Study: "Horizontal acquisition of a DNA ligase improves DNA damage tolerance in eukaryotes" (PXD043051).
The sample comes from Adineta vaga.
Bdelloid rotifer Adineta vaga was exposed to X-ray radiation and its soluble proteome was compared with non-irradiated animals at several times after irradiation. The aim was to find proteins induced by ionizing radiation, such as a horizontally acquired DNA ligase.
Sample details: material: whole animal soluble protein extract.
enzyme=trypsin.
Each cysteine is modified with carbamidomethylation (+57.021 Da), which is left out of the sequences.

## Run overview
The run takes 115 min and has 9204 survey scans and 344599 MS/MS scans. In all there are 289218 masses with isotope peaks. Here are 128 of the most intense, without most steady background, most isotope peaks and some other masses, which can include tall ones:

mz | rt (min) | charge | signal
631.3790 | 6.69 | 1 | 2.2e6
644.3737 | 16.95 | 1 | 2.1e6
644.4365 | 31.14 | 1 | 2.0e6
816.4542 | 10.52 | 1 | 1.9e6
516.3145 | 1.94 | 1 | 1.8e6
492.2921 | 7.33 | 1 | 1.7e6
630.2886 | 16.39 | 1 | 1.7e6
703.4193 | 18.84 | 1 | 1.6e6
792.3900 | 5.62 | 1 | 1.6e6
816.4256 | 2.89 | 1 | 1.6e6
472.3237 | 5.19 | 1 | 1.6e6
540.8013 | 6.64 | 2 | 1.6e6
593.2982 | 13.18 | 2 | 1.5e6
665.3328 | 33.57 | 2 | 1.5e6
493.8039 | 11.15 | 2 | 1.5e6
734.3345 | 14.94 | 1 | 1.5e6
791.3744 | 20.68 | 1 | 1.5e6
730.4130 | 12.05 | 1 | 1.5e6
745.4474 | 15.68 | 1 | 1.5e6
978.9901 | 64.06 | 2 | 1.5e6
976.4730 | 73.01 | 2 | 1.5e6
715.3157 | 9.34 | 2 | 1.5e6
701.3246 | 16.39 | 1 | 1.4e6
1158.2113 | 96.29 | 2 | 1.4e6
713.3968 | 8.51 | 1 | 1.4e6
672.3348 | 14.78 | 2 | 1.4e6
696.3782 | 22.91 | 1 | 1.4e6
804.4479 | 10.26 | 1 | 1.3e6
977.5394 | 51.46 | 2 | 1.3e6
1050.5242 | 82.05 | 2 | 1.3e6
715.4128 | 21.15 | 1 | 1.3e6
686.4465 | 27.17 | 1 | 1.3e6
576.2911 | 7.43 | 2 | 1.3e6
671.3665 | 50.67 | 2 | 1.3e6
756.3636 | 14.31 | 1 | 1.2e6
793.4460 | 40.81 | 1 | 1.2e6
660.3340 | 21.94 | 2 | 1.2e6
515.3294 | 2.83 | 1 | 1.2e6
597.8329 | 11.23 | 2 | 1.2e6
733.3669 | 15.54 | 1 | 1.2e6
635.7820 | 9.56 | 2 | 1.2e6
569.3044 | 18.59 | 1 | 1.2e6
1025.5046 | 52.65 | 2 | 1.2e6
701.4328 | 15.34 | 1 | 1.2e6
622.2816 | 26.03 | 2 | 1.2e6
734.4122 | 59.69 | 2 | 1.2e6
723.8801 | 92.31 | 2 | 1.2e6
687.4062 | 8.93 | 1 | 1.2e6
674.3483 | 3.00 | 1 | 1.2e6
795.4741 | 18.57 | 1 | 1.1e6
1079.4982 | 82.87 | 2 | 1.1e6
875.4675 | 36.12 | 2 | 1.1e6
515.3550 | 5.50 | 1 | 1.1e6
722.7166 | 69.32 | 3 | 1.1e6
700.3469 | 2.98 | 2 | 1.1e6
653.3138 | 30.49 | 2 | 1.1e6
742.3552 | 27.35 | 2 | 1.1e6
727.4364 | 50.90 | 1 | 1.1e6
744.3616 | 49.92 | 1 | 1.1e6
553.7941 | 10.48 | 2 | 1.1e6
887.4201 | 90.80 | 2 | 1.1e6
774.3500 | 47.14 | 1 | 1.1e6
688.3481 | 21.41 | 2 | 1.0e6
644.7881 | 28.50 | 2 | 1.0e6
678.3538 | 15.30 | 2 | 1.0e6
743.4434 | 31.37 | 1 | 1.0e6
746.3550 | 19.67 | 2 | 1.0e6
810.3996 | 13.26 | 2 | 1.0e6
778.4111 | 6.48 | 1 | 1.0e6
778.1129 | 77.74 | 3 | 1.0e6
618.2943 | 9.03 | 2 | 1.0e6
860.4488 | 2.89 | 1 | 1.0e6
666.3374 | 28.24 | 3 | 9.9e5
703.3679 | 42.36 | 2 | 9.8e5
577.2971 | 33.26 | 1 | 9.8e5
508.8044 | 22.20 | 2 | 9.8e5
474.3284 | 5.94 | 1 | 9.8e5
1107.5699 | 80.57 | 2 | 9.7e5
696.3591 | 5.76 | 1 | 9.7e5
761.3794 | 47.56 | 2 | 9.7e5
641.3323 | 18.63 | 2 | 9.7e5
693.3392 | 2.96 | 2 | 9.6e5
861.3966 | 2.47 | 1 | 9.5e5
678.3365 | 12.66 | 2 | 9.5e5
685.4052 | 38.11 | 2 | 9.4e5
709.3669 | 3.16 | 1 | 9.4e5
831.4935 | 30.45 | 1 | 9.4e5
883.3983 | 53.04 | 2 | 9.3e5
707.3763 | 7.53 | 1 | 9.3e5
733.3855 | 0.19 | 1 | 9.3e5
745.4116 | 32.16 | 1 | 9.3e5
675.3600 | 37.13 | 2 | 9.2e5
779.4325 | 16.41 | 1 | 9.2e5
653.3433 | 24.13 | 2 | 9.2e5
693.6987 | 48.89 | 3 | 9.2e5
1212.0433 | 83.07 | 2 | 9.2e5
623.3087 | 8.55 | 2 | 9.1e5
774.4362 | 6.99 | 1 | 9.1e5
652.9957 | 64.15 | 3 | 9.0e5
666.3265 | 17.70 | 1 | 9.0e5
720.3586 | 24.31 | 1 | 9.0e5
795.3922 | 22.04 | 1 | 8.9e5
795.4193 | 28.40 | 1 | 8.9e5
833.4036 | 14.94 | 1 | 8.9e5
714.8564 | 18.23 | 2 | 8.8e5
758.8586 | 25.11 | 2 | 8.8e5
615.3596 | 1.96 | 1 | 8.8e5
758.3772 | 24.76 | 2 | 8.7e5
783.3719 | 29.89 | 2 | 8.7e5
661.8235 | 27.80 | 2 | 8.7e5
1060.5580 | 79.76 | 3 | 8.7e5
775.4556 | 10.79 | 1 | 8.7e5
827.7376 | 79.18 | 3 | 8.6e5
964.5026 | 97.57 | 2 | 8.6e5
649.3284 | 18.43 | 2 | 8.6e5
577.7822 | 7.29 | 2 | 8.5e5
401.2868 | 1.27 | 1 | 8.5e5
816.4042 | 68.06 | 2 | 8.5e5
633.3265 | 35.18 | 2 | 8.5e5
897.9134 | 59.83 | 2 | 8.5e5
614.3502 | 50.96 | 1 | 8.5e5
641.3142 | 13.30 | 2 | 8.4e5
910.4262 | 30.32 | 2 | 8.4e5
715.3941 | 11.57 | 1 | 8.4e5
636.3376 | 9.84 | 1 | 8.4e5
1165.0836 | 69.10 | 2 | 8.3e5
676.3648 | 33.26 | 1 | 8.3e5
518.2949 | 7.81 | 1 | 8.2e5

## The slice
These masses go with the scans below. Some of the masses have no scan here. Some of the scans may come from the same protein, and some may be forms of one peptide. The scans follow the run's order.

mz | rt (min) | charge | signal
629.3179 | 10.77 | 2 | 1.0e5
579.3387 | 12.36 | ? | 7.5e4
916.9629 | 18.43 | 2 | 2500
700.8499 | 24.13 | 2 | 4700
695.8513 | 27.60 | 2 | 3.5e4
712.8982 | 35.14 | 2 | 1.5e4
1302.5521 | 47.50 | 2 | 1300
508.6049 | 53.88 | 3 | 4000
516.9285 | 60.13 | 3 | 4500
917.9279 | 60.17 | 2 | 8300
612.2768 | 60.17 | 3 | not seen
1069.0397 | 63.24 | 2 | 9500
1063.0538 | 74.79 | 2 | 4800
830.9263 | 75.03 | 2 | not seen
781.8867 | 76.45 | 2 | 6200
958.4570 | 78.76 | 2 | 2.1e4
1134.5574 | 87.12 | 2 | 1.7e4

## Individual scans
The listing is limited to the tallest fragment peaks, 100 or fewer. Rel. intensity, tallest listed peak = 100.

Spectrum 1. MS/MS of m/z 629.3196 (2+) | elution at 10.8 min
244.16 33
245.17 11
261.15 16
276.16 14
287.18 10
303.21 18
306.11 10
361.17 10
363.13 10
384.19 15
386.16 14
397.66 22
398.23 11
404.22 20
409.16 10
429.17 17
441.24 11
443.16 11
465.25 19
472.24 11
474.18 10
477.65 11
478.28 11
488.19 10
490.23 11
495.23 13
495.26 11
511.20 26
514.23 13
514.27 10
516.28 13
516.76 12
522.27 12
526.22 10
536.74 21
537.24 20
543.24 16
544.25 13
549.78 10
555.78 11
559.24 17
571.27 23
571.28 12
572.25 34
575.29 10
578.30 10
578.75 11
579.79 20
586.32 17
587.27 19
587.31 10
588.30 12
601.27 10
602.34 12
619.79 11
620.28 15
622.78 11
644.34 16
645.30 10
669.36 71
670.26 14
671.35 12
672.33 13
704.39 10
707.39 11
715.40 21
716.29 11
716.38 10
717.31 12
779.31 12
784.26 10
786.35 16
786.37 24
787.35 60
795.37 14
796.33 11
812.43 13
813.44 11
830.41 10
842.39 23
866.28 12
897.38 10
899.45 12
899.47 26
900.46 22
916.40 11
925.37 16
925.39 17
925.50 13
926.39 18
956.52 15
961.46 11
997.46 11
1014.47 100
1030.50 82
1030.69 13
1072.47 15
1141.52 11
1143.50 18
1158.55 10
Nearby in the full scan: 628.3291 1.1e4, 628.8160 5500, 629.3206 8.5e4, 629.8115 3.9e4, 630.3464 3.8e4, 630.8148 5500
Possible identities:
1. VQAEDKDIDPK | 0.99
From: Uncharacterized protein (EDS130_LOCUS14459, A0A814GC32, Adineta ricciae)
Interpreted peaks: 244.16 y2; 472.24 DKDI internal; 488.19 EDKD internal; 526.22 b5-17; 543.24 b5; 571.27 y10-17(2+); 579.79 y10(2+); 587.31 y5; 715.40 y6; 786.35 b7; 812.43 y7-18; 830.41 y7; 899.45 b8; 997.46 b9-17; 1014.47 b9; 1030.50 y9; 1141.52 y10-17; 1158.55 y10

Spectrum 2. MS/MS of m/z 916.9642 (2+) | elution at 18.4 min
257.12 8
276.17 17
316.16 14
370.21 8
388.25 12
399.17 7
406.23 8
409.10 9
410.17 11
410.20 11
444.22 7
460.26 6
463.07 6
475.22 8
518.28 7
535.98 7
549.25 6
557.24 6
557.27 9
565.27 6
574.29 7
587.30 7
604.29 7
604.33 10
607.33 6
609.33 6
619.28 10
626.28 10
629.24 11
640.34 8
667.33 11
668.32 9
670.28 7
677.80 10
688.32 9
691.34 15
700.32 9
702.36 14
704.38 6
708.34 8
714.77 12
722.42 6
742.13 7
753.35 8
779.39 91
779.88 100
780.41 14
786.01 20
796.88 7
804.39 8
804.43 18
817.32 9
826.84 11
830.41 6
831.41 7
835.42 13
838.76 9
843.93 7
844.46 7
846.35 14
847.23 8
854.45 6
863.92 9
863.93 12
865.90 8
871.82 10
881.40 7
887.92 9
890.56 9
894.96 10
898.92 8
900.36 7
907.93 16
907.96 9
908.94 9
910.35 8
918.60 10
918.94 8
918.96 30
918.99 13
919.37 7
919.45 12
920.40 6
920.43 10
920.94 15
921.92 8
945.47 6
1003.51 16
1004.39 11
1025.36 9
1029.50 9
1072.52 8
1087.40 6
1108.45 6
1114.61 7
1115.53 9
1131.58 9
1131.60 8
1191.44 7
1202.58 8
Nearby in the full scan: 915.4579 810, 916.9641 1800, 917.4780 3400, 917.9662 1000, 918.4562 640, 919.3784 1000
Possible identities:
1. FKPSNQQAQISETAQR | 0.99
From: a variant or close relative of Uncharacterized protein (EDS130_LOCUS14459, A0A814GC32, Adineta ricciae)
Interpreted peaks: 276.17 b2; 460.26 b4; 557.27 b5-17; 574.29 b5; 604.29 y5; 691.34 y6; 702.36 b6; 779.39 y14(2+); 779.88 y14(2+) M+1; 804.43 y7; 830.41 b7; 831.41 b7 M+1; 907.96 precursor-18(2+); 1003.51 y9; 1029.50 b9; 1131.58 y10

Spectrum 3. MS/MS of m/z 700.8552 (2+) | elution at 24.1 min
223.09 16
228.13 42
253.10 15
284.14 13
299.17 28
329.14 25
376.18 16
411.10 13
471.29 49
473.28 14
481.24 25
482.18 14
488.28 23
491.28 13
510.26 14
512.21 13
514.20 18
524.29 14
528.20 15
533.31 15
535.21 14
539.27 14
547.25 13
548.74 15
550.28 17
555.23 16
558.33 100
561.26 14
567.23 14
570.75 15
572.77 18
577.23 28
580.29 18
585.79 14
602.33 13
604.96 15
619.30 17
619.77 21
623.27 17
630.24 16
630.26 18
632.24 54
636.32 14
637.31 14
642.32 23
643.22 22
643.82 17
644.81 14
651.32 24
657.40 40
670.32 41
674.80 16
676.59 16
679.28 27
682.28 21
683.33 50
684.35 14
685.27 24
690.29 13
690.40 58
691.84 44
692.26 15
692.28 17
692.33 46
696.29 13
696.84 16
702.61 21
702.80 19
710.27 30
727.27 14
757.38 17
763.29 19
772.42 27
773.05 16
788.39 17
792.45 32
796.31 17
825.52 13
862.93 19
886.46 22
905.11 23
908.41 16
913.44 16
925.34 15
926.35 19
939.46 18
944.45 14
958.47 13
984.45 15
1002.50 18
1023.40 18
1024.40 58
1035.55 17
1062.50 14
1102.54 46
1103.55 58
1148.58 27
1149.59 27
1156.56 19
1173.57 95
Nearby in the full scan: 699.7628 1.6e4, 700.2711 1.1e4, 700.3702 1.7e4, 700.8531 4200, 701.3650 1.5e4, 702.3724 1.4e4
Possible identities:
1. VQATDNDVSPINK | 0.99
From: Uncharacterized protein (EDS130_LOCUS14459, A0A814GC32, Adineta ricciae)
Interpreted peaks: 228.13 b2; 299.17 b3; 329.14 NDV internal; 471.29 y4; 558.33 y5; 642.32 y12-18(2+); 651.32 y12(2+); 657.40 y6; 691.84 precursor-18(2+); 692.33 precursor-17(2+); 772.42 y7; 886.46 y8; 984.45 y9-17; 1102.54 y10; 1103.55 y10 M+1; 1156.56 y11-17; 1173.57 y11

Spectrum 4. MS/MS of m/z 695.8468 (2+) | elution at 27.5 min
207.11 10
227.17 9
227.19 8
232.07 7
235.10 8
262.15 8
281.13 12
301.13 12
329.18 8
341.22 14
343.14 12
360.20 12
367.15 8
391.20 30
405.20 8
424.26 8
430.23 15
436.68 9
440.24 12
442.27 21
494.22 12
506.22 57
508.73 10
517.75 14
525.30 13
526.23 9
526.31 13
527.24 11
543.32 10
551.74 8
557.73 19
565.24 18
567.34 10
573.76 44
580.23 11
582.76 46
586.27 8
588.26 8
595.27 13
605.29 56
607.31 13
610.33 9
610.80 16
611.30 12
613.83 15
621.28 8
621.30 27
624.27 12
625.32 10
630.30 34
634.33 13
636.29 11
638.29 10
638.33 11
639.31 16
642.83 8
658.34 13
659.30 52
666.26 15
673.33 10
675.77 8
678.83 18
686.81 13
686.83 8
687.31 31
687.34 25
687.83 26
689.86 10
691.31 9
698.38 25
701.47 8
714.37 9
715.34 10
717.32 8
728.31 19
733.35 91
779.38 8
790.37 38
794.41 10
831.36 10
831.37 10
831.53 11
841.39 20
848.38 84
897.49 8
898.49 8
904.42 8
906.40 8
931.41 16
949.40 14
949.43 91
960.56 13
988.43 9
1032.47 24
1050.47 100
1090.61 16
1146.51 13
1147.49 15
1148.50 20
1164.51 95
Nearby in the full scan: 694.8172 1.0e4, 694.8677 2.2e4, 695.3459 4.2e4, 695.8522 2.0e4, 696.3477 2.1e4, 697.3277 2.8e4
Possible identities:
1. LLNTTDQVDESR | 0.99
From: Exocyst complex component 5 (IZO911_LOCUS11727, A0A813YWZ5, Adineta steineri)
Interpreted peaks: 227.17 b2; 262.15 y2; 329.18 LNT internal; 341.22 b3; 391.20 y3; 424.26 b4-18; 442.27 b4; 506.22 y4; 525.30 b5-18; 543.32 b5; 573.76 y10-18(2+); 582.76 y10(2+); 588.26 y5-17; 605.29 y5; 630.30 y11-18(2+); 639.31 y11(2+); 658.34 b6; 686.83 precursor-18(2+); 687.34 precursor-17(2+); 715.34 y6-18; 733.35 y6; 831.36 y7-17; 848.38 y7; 931.41 y8-18; 949.43 y8; 1032.47 y9-18; 1050.47 y9; 1146.51 y10-18; 1147.49 y10-17; 1148.50 y10-17 M+1; 1164.51 y10

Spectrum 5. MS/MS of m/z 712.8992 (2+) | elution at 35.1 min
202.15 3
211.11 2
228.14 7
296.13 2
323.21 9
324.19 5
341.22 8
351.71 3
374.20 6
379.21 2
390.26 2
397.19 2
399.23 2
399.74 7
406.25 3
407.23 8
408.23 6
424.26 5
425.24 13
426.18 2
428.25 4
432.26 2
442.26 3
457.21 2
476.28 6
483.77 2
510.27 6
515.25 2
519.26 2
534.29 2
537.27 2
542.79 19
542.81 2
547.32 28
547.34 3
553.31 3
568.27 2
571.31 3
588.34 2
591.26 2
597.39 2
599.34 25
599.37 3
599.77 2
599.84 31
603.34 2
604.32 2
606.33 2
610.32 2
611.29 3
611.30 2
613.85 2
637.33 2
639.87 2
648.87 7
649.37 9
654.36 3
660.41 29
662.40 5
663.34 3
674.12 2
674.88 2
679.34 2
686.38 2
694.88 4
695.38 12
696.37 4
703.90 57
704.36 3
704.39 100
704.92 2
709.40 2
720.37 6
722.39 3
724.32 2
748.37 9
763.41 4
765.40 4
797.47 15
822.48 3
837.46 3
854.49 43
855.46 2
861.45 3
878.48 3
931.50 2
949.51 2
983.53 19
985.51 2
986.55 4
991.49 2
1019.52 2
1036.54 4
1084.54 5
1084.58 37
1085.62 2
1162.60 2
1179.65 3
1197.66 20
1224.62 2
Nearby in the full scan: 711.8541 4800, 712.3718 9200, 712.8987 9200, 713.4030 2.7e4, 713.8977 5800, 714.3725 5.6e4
Possible identities:
1. QVITEGHLASLTR | 0.99
From: Exocyst complex component 5 (IZO911_LOCUS11727, A0A813YWZ5, Adineta steineri)
Interpreted peaks: 211.11 b2-17; 228.14 b2; 323.21 b3-18; 324.19 b3-17; 341.22 b3; 374.20 b7-18(2+); 379.21 GHLA internal; 399.23 y7(2+); 424.26 b4-18; 425.24 b4-17; 442.26 b4; 476.28 y4; 510.27 b10-17(2+); 542.79 y10(2+); 547.32 y5; 553.31 b5-18; 571.31 b5; 599.34 y11(2+); 599.84 y11(2+) M+1; 610.32 b6-18; 611.30 b6-17; 639.87 y12-18(2+); 648.87 y12(2+); 649.37 y12(2+) M+1; 660.41 y6; 703.90 precursor-18(2+); 704.39 precursor-17(2+); 748.37 b7-17; 765.40 b7; 797.47 y7; 837.46 y8-17; 854.49 y8; 861.45 b8-17; 878.48 b8; 931.50 b9-18; 949.51 b9; 983.53 y9; 1019.52 b10-17; 1036.54 b10; 1084.58 y10; 1179.65 y11-18; 1197.66 y11

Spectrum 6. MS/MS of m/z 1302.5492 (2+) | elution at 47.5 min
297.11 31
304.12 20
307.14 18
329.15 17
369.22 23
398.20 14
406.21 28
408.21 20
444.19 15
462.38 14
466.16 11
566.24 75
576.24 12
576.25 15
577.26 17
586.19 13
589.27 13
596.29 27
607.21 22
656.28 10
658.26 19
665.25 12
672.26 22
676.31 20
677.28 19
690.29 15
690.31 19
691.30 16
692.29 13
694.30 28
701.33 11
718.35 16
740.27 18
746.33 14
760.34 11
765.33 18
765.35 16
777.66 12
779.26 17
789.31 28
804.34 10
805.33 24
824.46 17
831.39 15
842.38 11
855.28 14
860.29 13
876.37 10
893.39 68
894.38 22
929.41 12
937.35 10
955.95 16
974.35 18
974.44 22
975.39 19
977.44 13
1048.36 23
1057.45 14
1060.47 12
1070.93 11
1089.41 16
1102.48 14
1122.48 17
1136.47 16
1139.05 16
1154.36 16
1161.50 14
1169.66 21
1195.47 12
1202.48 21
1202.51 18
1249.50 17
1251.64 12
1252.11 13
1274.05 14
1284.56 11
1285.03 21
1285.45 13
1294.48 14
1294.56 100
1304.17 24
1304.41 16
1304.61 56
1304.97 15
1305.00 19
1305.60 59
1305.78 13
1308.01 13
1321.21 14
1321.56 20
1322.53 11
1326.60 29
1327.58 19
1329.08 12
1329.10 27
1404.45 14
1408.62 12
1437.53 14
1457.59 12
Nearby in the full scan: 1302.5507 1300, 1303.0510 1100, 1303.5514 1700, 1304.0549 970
Possible identities: no peptide assigned

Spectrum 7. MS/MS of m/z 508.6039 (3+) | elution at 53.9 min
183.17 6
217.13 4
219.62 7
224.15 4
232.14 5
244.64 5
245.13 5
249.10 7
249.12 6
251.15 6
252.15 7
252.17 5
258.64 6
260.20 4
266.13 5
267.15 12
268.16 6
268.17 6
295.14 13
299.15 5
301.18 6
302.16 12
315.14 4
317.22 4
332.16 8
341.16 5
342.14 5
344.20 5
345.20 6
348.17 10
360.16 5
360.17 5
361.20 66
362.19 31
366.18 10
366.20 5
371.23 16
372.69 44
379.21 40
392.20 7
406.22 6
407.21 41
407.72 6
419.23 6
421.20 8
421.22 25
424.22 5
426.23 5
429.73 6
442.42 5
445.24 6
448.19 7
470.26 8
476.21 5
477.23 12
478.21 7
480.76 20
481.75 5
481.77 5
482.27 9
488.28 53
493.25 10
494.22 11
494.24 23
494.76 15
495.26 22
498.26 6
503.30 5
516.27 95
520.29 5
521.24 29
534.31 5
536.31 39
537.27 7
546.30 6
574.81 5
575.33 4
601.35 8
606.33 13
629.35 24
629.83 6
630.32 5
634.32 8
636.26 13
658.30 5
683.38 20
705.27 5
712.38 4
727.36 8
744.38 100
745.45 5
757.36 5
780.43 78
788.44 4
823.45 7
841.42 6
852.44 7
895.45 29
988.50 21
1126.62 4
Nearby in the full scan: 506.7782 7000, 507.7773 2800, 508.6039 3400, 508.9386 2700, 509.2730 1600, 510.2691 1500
Possible identities:
1. HLQHIDPFFELK | 0.99
From: Damage-control phosphatase ARMT1 (EDS130_LOCUS2681, A0A813PZX5, Adineta ricciae)
Interpreted peaks: 217.13 PF-28 internal; 245.13 PF internal; 251.15 b2; 258.64 b4(2+); 260.20 y2; 266.13 QH internal; 267.15 FF-28 internal; 295.14 FF internal; 360.16 DPF internal; 361.20 b3-18; 366.18 HID internal; 371.23 y3-18; 372.69 b6(2+); 379.21 b3; 392.20 PFF internal; 421.22 b7(2+); 488.28 a4; 494.76 b8(2+); 498.26 b4-18; 516.27 b4; 521.24 PFFE internal; 536.31 y4; 537.27 FFEL internal; 601.35 a5; 629.35 b5; 634.32 PFFEL internal; 683.38 y5; 727.36 b6-17; 744.38 b6; 780.43 y6; 841.42 b7; 895.45 y7; 988.50 b8

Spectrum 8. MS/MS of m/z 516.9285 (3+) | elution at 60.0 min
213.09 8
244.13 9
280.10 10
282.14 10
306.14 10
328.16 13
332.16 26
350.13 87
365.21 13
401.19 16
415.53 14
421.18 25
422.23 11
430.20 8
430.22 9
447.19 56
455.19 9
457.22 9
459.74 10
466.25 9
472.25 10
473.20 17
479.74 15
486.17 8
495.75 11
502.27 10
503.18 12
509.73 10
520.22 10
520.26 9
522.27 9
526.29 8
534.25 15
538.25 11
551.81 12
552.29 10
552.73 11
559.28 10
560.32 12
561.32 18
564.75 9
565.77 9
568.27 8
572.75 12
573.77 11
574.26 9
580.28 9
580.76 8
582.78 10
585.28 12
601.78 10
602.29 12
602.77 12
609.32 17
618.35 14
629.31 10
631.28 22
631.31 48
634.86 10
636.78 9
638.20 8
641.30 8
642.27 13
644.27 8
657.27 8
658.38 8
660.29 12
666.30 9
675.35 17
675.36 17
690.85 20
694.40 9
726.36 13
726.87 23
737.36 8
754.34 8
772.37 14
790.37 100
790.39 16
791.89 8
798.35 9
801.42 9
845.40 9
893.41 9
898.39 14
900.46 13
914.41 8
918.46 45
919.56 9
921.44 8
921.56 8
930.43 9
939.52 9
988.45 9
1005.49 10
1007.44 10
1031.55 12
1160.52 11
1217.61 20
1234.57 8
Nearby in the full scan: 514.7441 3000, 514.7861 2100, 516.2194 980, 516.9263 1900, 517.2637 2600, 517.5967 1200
Possible identities: none found

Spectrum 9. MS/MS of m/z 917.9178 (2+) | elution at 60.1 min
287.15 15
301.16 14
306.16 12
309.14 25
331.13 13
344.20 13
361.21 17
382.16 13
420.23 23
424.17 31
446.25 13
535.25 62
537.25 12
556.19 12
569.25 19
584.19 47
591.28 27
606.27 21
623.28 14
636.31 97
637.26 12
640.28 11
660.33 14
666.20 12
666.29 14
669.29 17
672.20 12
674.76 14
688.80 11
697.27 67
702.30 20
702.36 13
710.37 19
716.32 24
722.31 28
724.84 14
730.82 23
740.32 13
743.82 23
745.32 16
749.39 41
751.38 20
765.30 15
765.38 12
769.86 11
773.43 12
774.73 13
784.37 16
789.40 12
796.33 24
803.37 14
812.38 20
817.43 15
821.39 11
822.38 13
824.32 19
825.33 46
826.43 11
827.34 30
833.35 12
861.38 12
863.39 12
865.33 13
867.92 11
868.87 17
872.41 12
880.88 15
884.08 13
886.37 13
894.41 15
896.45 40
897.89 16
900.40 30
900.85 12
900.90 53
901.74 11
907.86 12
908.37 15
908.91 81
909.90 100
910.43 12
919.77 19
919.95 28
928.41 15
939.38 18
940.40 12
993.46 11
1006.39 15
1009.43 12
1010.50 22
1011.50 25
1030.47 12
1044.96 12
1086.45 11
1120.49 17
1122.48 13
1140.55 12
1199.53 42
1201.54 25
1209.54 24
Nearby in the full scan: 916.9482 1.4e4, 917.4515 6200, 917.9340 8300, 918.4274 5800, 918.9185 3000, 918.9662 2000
Possible identities:
1. GHNDCIQNFITDCLK | 0.99
From: Exocyst complex component 5 (IZO911_LOCUS11727, A0A813YWZ5, Adineta steineri)
Interpreted peaks: 420.23 y3; 535.25 y4; 584.19 b5; 636.31 y5; 697.27 b6; 749.39 y6; 825.33 b7; 896.45 y7; 908.91 precursor-18(2+); 939.38 b8; 993.46 y8-17; 1010.50 y8; 1011.50 y8 M+1; 1086.45 b9; 1199.53 b10

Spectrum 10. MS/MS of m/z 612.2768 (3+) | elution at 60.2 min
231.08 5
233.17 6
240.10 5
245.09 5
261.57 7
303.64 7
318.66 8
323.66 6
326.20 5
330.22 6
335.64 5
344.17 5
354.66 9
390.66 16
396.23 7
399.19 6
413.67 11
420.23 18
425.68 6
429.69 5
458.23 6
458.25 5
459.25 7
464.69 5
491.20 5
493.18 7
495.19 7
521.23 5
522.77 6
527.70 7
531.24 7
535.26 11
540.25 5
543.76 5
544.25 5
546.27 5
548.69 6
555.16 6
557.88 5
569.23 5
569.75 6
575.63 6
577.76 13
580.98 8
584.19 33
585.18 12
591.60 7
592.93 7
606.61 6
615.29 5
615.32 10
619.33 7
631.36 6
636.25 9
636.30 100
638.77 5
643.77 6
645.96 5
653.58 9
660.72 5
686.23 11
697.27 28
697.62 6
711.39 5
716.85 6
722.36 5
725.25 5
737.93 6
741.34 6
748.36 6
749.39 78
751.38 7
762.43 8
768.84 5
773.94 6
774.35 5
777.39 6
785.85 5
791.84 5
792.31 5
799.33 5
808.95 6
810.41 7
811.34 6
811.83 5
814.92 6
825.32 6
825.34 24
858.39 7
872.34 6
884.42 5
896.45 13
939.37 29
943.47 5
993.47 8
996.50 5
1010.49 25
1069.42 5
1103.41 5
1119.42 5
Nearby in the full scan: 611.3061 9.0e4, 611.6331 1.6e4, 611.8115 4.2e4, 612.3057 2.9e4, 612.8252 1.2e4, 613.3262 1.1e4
The same neutral mass as scan 9, at another charge and at about the same time. The peaks in common include that scan's b7, b8, y3, y4, y5, y6, y7 and y8.
Possible identities:
1. GHNDCIQNFITDCLK | 0.99
From: Exocyst complex component 5 (IZO911_LOCUS11727, A0A813YWZ5, Adineta steineri)
Interpreted peaks: 420.23 y3; 535.26 y4; 584.19 b5; 606.61 precursor-17(3+); 636.30 y5; 697.27 b6; 749.39 y6; 825.34 b7; 896.45 y7; 939.37 b8; 993.47 y8-17; 1010.49 y8; 1069.42 b9-17

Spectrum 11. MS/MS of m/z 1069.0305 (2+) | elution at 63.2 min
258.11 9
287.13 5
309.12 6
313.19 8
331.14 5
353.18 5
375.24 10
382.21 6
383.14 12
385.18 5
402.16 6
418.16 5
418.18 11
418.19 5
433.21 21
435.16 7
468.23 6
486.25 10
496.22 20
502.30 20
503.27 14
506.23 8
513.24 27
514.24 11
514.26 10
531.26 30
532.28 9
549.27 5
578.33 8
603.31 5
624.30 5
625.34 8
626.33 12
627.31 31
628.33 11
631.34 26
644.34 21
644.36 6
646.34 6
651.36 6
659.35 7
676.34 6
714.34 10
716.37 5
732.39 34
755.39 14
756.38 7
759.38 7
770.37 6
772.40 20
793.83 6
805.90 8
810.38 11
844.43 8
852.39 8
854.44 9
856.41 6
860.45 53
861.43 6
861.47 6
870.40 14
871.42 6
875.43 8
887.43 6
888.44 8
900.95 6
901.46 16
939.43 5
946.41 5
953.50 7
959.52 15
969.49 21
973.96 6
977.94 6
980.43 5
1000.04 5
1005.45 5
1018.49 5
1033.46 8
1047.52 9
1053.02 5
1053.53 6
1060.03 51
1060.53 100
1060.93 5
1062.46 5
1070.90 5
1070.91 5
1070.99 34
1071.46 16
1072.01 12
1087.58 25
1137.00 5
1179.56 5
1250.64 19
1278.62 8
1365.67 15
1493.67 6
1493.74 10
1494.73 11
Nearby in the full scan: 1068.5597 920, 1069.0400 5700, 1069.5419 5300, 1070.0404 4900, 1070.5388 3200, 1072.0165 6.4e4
Possible identities:
1. QAMSILQDYQVQTEQNIK | 0.99
From: Exocyst complex component 5 (IZO911_LOCUS11727, A0A813YWZ5, Adineta steineri)
Interpreted peaks: 258.11 EQ internal; 331.14 b3; 418.18 b4; 502.30 y4; 503.27 a5; 506.23 DYQV internal; 513.24 b5-18; 514.24 b5-17; 531.26 b5; 626.33 b6-18; 627.31 b6-17; 631.34 y5; 644.34 b6; 732.39 y6; 755.39 b7-17; 772.40 b7; 860.45 y7; 870.40 b8-17; 887.43 b8; 959.52 y8; 969.49 y16(2+); 1033.46 b9-17; 1060.03 precursor-18(2+); 1060.53 precursor-17(2+); 1087.58 y9; 1250.64 y10; 1365.67 y11; 1493.74 y12; 1494.73 y12 M+1

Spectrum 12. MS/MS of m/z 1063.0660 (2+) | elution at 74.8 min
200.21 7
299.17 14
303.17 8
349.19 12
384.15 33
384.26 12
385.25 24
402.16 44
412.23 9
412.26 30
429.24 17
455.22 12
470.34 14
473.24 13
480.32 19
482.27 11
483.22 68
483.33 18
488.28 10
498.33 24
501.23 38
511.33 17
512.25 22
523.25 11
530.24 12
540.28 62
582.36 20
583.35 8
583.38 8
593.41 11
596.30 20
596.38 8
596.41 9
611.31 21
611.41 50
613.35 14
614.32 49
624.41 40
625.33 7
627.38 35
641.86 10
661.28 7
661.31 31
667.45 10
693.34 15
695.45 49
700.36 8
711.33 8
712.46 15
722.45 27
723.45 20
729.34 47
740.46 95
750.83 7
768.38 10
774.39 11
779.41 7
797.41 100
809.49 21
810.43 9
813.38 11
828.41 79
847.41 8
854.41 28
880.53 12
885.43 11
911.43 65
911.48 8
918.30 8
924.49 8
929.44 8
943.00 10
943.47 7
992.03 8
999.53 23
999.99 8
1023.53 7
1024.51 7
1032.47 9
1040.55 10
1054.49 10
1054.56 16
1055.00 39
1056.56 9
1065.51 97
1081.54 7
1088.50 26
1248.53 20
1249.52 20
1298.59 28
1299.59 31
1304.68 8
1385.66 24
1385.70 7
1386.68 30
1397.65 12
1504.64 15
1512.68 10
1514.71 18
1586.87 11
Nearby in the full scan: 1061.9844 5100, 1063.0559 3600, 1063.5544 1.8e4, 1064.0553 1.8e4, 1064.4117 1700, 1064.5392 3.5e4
Possible identities:
1. GTIILLEPVNYDPPDNQVK | 0.90
From: Uncharacterized protein (EDS130_LOCUS14459, A0A814GC32, Adineta ricciae)
Interpreted peaks: 488.28 y4; 498.33 b5; 611.41 b6; 693.34 y12(2+); 700.36 y6; 712.46 a7; 740.46 b7; 797.41 y7; 1054.56 precursor-17(2+); 1385.66 y12; 1514.71 y13

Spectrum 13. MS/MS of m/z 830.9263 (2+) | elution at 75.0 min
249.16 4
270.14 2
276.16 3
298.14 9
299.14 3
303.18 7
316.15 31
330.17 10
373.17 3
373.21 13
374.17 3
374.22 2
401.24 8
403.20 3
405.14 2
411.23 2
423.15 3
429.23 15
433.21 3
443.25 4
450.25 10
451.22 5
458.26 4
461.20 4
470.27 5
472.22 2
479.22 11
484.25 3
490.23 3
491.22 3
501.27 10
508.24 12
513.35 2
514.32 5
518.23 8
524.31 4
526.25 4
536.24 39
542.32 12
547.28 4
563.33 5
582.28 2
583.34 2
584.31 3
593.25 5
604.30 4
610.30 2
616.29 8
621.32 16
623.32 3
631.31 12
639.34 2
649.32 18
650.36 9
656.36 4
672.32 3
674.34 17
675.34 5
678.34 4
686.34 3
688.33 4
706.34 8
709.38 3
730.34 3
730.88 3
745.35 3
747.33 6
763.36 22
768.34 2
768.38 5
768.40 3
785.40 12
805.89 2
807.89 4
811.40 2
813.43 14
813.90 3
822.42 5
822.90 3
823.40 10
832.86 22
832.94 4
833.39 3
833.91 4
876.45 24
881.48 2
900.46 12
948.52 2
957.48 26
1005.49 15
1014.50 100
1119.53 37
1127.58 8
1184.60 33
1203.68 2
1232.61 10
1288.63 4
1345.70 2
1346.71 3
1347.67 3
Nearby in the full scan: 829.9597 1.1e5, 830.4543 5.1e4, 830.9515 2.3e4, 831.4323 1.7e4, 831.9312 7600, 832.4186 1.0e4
Possible identities:
1. VSELINELFDQPEK | 0.99
From: Exocyst complex component 5 (IZO911_LOCUS11727, A0A813YWZ5, Adineta steineri)
Interpreted peaks: 298.14 b3-18; 316.15 b3; 330.17 SEL internal; 373.21 y3; 401.24 a4; 411.23 b4-18; 429.23 b4; 443.25 SELI internal; 484.25 y4-17; 501.27 y4; 514.32 a5; 524.31 b5-18; 542.32 b5; 616.29 y5; 639.34 b6-17; 656.36 b6; 745.35 y6-18; 763.36 y6; 768.38 b7-17; 785.40 b7; 876.45 y7; 1005.49 y8; 1119.53 y9; 1232.61 y10; 1288.63 b11; 1345.70 y11; 1346.71 y11 M+1
Probable co-eluting peptide: SDLYGLGGSYSLFAGR (2+, m/z 831.91): 303.18 y3; 450.25 y4; 479.22 b4; 536.24 b5; 563.33 y5; 649.32 b6; 650.36 y6; 706.34 b7; 813.43 y7; 900.46 y8; 957.48 y9; 1014.50 y10; 1127.58 y11; 1184.60 y12; 1347.67 y13

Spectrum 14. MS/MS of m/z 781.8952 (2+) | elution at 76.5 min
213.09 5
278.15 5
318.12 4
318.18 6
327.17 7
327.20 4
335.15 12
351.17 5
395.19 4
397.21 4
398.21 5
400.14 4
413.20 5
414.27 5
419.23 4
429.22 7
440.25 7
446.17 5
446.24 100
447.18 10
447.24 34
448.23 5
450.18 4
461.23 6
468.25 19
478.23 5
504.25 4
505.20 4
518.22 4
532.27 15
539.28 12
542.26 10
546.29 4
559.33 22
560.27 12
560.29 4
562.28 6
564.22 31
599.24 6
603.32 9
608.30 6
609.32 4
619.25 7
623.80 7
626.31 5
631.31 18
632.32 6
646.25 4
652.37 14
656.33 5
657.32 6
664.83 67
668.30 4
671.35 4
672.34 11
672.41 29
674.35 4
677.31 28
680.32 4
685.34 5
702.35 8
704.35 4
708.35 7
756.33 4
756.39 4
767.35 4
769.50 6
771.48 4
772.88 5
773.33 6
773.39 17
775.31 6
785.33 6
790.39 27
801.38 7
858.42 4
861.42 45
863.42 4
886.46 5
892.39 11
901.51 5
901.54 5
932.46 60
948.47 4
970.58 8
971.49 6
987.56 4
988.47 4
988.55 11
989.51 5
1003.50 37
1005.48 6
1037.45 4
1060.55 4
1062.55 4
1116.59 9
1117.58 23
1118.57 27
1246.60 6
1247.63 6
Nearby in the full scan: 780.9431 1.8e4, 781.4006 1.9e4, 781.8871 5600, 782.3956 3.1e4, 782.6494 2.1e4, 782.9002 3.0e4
Possible identities:
1. FSPDLAAALLNDCR | 0.90
From: a variant or close relative of Exocyst complex component 5 (IZO911_LOCUS11727, A0A813YWZ5, Adineta steineri)
Interpreted peaks: 318.12 y2-17; 327.20 LAAA internal; 335.15 y2; 397.21 PDLA internal; 413.20 SPDL internal; 447.18 b4; 450.18 y3; 468.25 PDLAA internal; 539.28 PDLAAA internal; 542.26 b5-18; 560.27 b5; 564.22 y4; 631.31 b6; 656.33 y12-17(2+); 664.83 y12(2+); 674.35 a7; 677.31 y5; 702.35 b7; 708.35 y13(2+); 772.88 precursor-18(2+); 773.39 b8; 790.39 y6; 861.42 y7; 886.46 b9; 932.46 y8; 1003.50 y9; 1116.59 y10
Probable co-eluting peptide: FGLEGCEVLIPAMK (2+, m/z 782.40): 278.15 y2; 318.18 b3; 446.24 y4; 559.33 y5; 672.41 y6; 771.48 y7; 892.39 b8; 1060.55 y9; 1117.58 y10

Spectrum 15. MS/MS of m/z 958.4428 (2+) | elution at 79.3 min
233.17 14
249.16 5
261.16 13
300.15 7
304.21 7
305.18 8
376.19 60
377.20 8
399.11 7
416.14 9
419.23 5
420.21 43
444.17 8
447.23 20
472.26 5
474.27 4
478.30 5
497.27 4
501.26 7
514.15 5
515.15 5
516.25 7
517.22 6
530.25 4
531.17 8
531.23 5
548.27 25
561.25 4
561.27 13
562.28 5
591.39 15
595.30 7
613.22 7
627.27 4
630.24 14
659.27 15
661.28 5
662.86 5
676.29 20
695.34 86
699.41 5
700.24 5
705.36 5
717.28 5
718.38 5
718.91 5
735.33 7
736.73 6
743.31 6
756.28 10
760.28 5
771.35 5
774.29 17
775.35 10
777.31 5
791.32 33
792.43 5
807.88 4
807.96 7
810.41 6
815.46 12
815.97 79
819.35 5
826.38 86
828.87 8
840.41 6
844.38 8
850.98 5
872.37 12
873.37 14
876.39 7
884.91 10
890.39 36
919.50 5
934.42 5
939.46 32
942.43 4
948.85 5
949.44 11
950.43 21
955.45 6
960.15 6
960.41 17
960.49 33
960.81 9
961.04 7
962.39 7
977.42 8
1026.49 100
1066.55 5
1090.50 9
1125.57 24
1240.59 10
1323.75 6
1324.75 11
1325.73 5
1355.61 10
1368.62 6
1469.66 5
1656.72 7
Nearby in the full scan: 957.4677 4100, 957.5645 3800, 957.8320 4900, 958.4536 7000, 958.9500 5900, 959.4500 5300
Possible identities:
1. FLDANDDVSLMFQDASK | 0.99
From: Exocyst complex component 5 (IZO911_LOCUS11727, A0A813YWZ5, Adineta steineri)
Interpreted peaks: 233.17 a2; 261.16 b2; 300.15 LDA internal; 305.18 y3; 376.19 b3; 416.14 DAND internal; 420.21 y4; 447.23 b4; 530.25 y5-18; 548.27 y5; 561.27 b5; 659.27 b6-17; 676.29 b6; 695.34 y6; 735.33 y13(2+); 774.29 b7-17; 791.32 b7; 826.38 y7; 872.37 b8-18; 873.37 b8-17; 876.39 y16-17(2+); 884.91 y16(2+); 890.39 b8; 939.46 y8; 949.44 precursor-18(2+); 977.42 b9; 1026.49 y9; 1090.50 b10; 1125.57 y10; 1240.59 y11; 1355.61 y12; 1368.62 b12; 1469.66 y13

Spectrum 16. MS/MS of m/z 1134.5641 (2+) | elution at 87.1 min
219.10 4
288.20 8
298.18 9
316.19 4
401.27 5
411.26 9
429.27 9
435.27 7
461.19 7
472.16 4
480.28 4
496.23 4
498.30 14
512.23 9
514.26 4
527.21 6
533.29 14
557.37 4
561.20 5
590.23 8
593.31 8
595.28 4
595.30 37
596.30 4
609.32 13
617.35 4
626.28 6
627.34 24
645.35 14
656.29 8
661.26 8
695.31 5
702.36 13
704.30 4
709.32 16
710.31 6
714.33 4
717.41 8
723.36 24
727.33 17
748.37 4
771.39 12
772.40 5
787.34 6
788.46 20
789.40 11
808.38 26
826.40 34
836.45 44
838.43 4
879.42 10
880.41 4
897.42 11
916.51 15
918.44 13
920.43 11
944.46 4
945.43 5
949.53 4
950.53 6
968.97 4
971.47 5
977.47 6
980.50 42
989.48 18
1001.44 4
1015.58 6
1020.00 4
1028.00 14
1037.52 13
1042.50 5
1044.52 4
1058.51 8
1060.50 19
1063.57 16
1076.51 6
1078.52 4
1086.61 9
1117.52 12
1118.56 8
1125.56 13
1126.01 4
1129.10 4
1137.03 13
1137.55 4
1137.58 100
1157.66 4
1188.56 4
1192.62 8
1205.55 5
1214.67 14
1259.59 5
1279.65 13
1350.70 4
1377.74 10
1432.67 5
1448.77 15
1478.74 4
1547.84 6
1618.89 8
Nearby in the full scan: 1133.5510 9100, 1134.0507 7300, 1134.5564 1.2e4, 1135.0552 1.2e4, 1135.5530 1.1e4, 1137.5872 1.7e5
Possible identities:
1. ITTLSEGSEASENILQCFLR | 0.99
From: Exocyst complex component 5 (IZO911_LOCUS11727, A0A813YWZ5, Adineta steineri)
Interpreted peaks: 288.20 y2; 298.18 b3-18; 316.19 b3; 401.27 a4; 411.26 b4-18; 429.27 b4; 435.27 y3; 498.30 b5-18; 595.30 y4; 617.35 a6; 627.34 b6-18; 645.35 b6; 702.36 b7; 723.36 y5; 771.39 b8-18; 789.40 b8; 836.45 y6; 918.44 b9; 920.43 y16(2+); 949.53 y7; 971.47 b10-18; 989.48 b10; 1058.51 b11-18; 1063.57 y8; 1076.51 b11; 1125.56 precursor-18(2+); 1192.62 y9; 1205.55 b12; 1279.65 y10; 1350.70 y11; 1432.67 b14

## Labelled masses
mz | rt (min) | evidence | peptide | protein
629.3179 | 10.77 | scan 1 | VQAEDKDIDPK | Uncharacterized protein (A0A814GC32)
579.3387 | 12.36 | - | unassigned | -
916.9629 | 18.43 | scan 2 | FKPSNQQAQISETAQR | a variant or close relative of Uncharacterized protein (A0A814GC32)
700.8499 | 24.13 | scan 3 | VQATDNDVSPINK | Uncharacterized protein (A0A814GC32)
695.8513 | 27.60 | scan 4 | LLNTTDQVDESR | Exocyst complex component 5 (A0A813YWZ5)
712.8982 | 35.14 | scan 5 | QVITEGHLASLTR | Exocyst complex component 5 (A0A813YWZ5)
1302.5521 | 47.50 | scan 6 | unassigned | -
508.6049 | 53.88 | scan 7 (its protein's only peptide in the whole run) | HLQHIDPFFELK | Damage-control phosphatase ARMT1 (A0A813PZX5) (rests on one peptide)
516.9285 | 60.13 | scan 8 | unassigned | -
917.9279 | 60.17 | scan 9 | GHNDCIQNFITDCLK | Exocyst complex component 5 (A0A813YWZ5)
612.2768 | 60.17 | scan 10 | GHNDCIQNFITDCLK | Exocyst complex component 5 (A0A813YWZ5)
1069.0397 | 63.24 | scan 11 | QAMSILQDYQVQTEQNIK | Exocyst complex component 5 (A0A813YWZ5)
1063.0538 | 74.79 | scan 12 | GTIILLEPVNYDPPDNQVK | Uncharacterized protein (A0A814GC32)
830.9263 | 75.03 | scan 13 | VSELINELFDQPEK | Exocyst complex component 5 (A0A813YWZ5)
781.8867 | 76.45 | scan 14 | FSPDLAAALLNDCR | a variant or close relative of Exocyst complex component 5 (A0A813YWZ5)
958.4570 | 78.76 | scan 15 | FLDANDDVSLMFQDASK | Exocyst complex component 5 (A0A813YWZ5)
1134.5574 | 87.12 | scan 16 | ITTLSEGSEASENILQCFLR | Exocyst complex component 5 (A0A813YWZ5)

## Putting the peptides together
- Scans 1, 2, 3 and 12: 4 peptides of Uncharacterized protein (EDS130_LOCUS14459, A0A814GC32, Adineta ricciae) or of its close relatives.
- Scans 4, 5, 9, 10, 11, 13, 14, 15 and 16: 8 peptides of Exocyst complex component 5 (IZO911_LOCUS11727, A0A813YWZ5, Adineta steineri) or of its close relatives.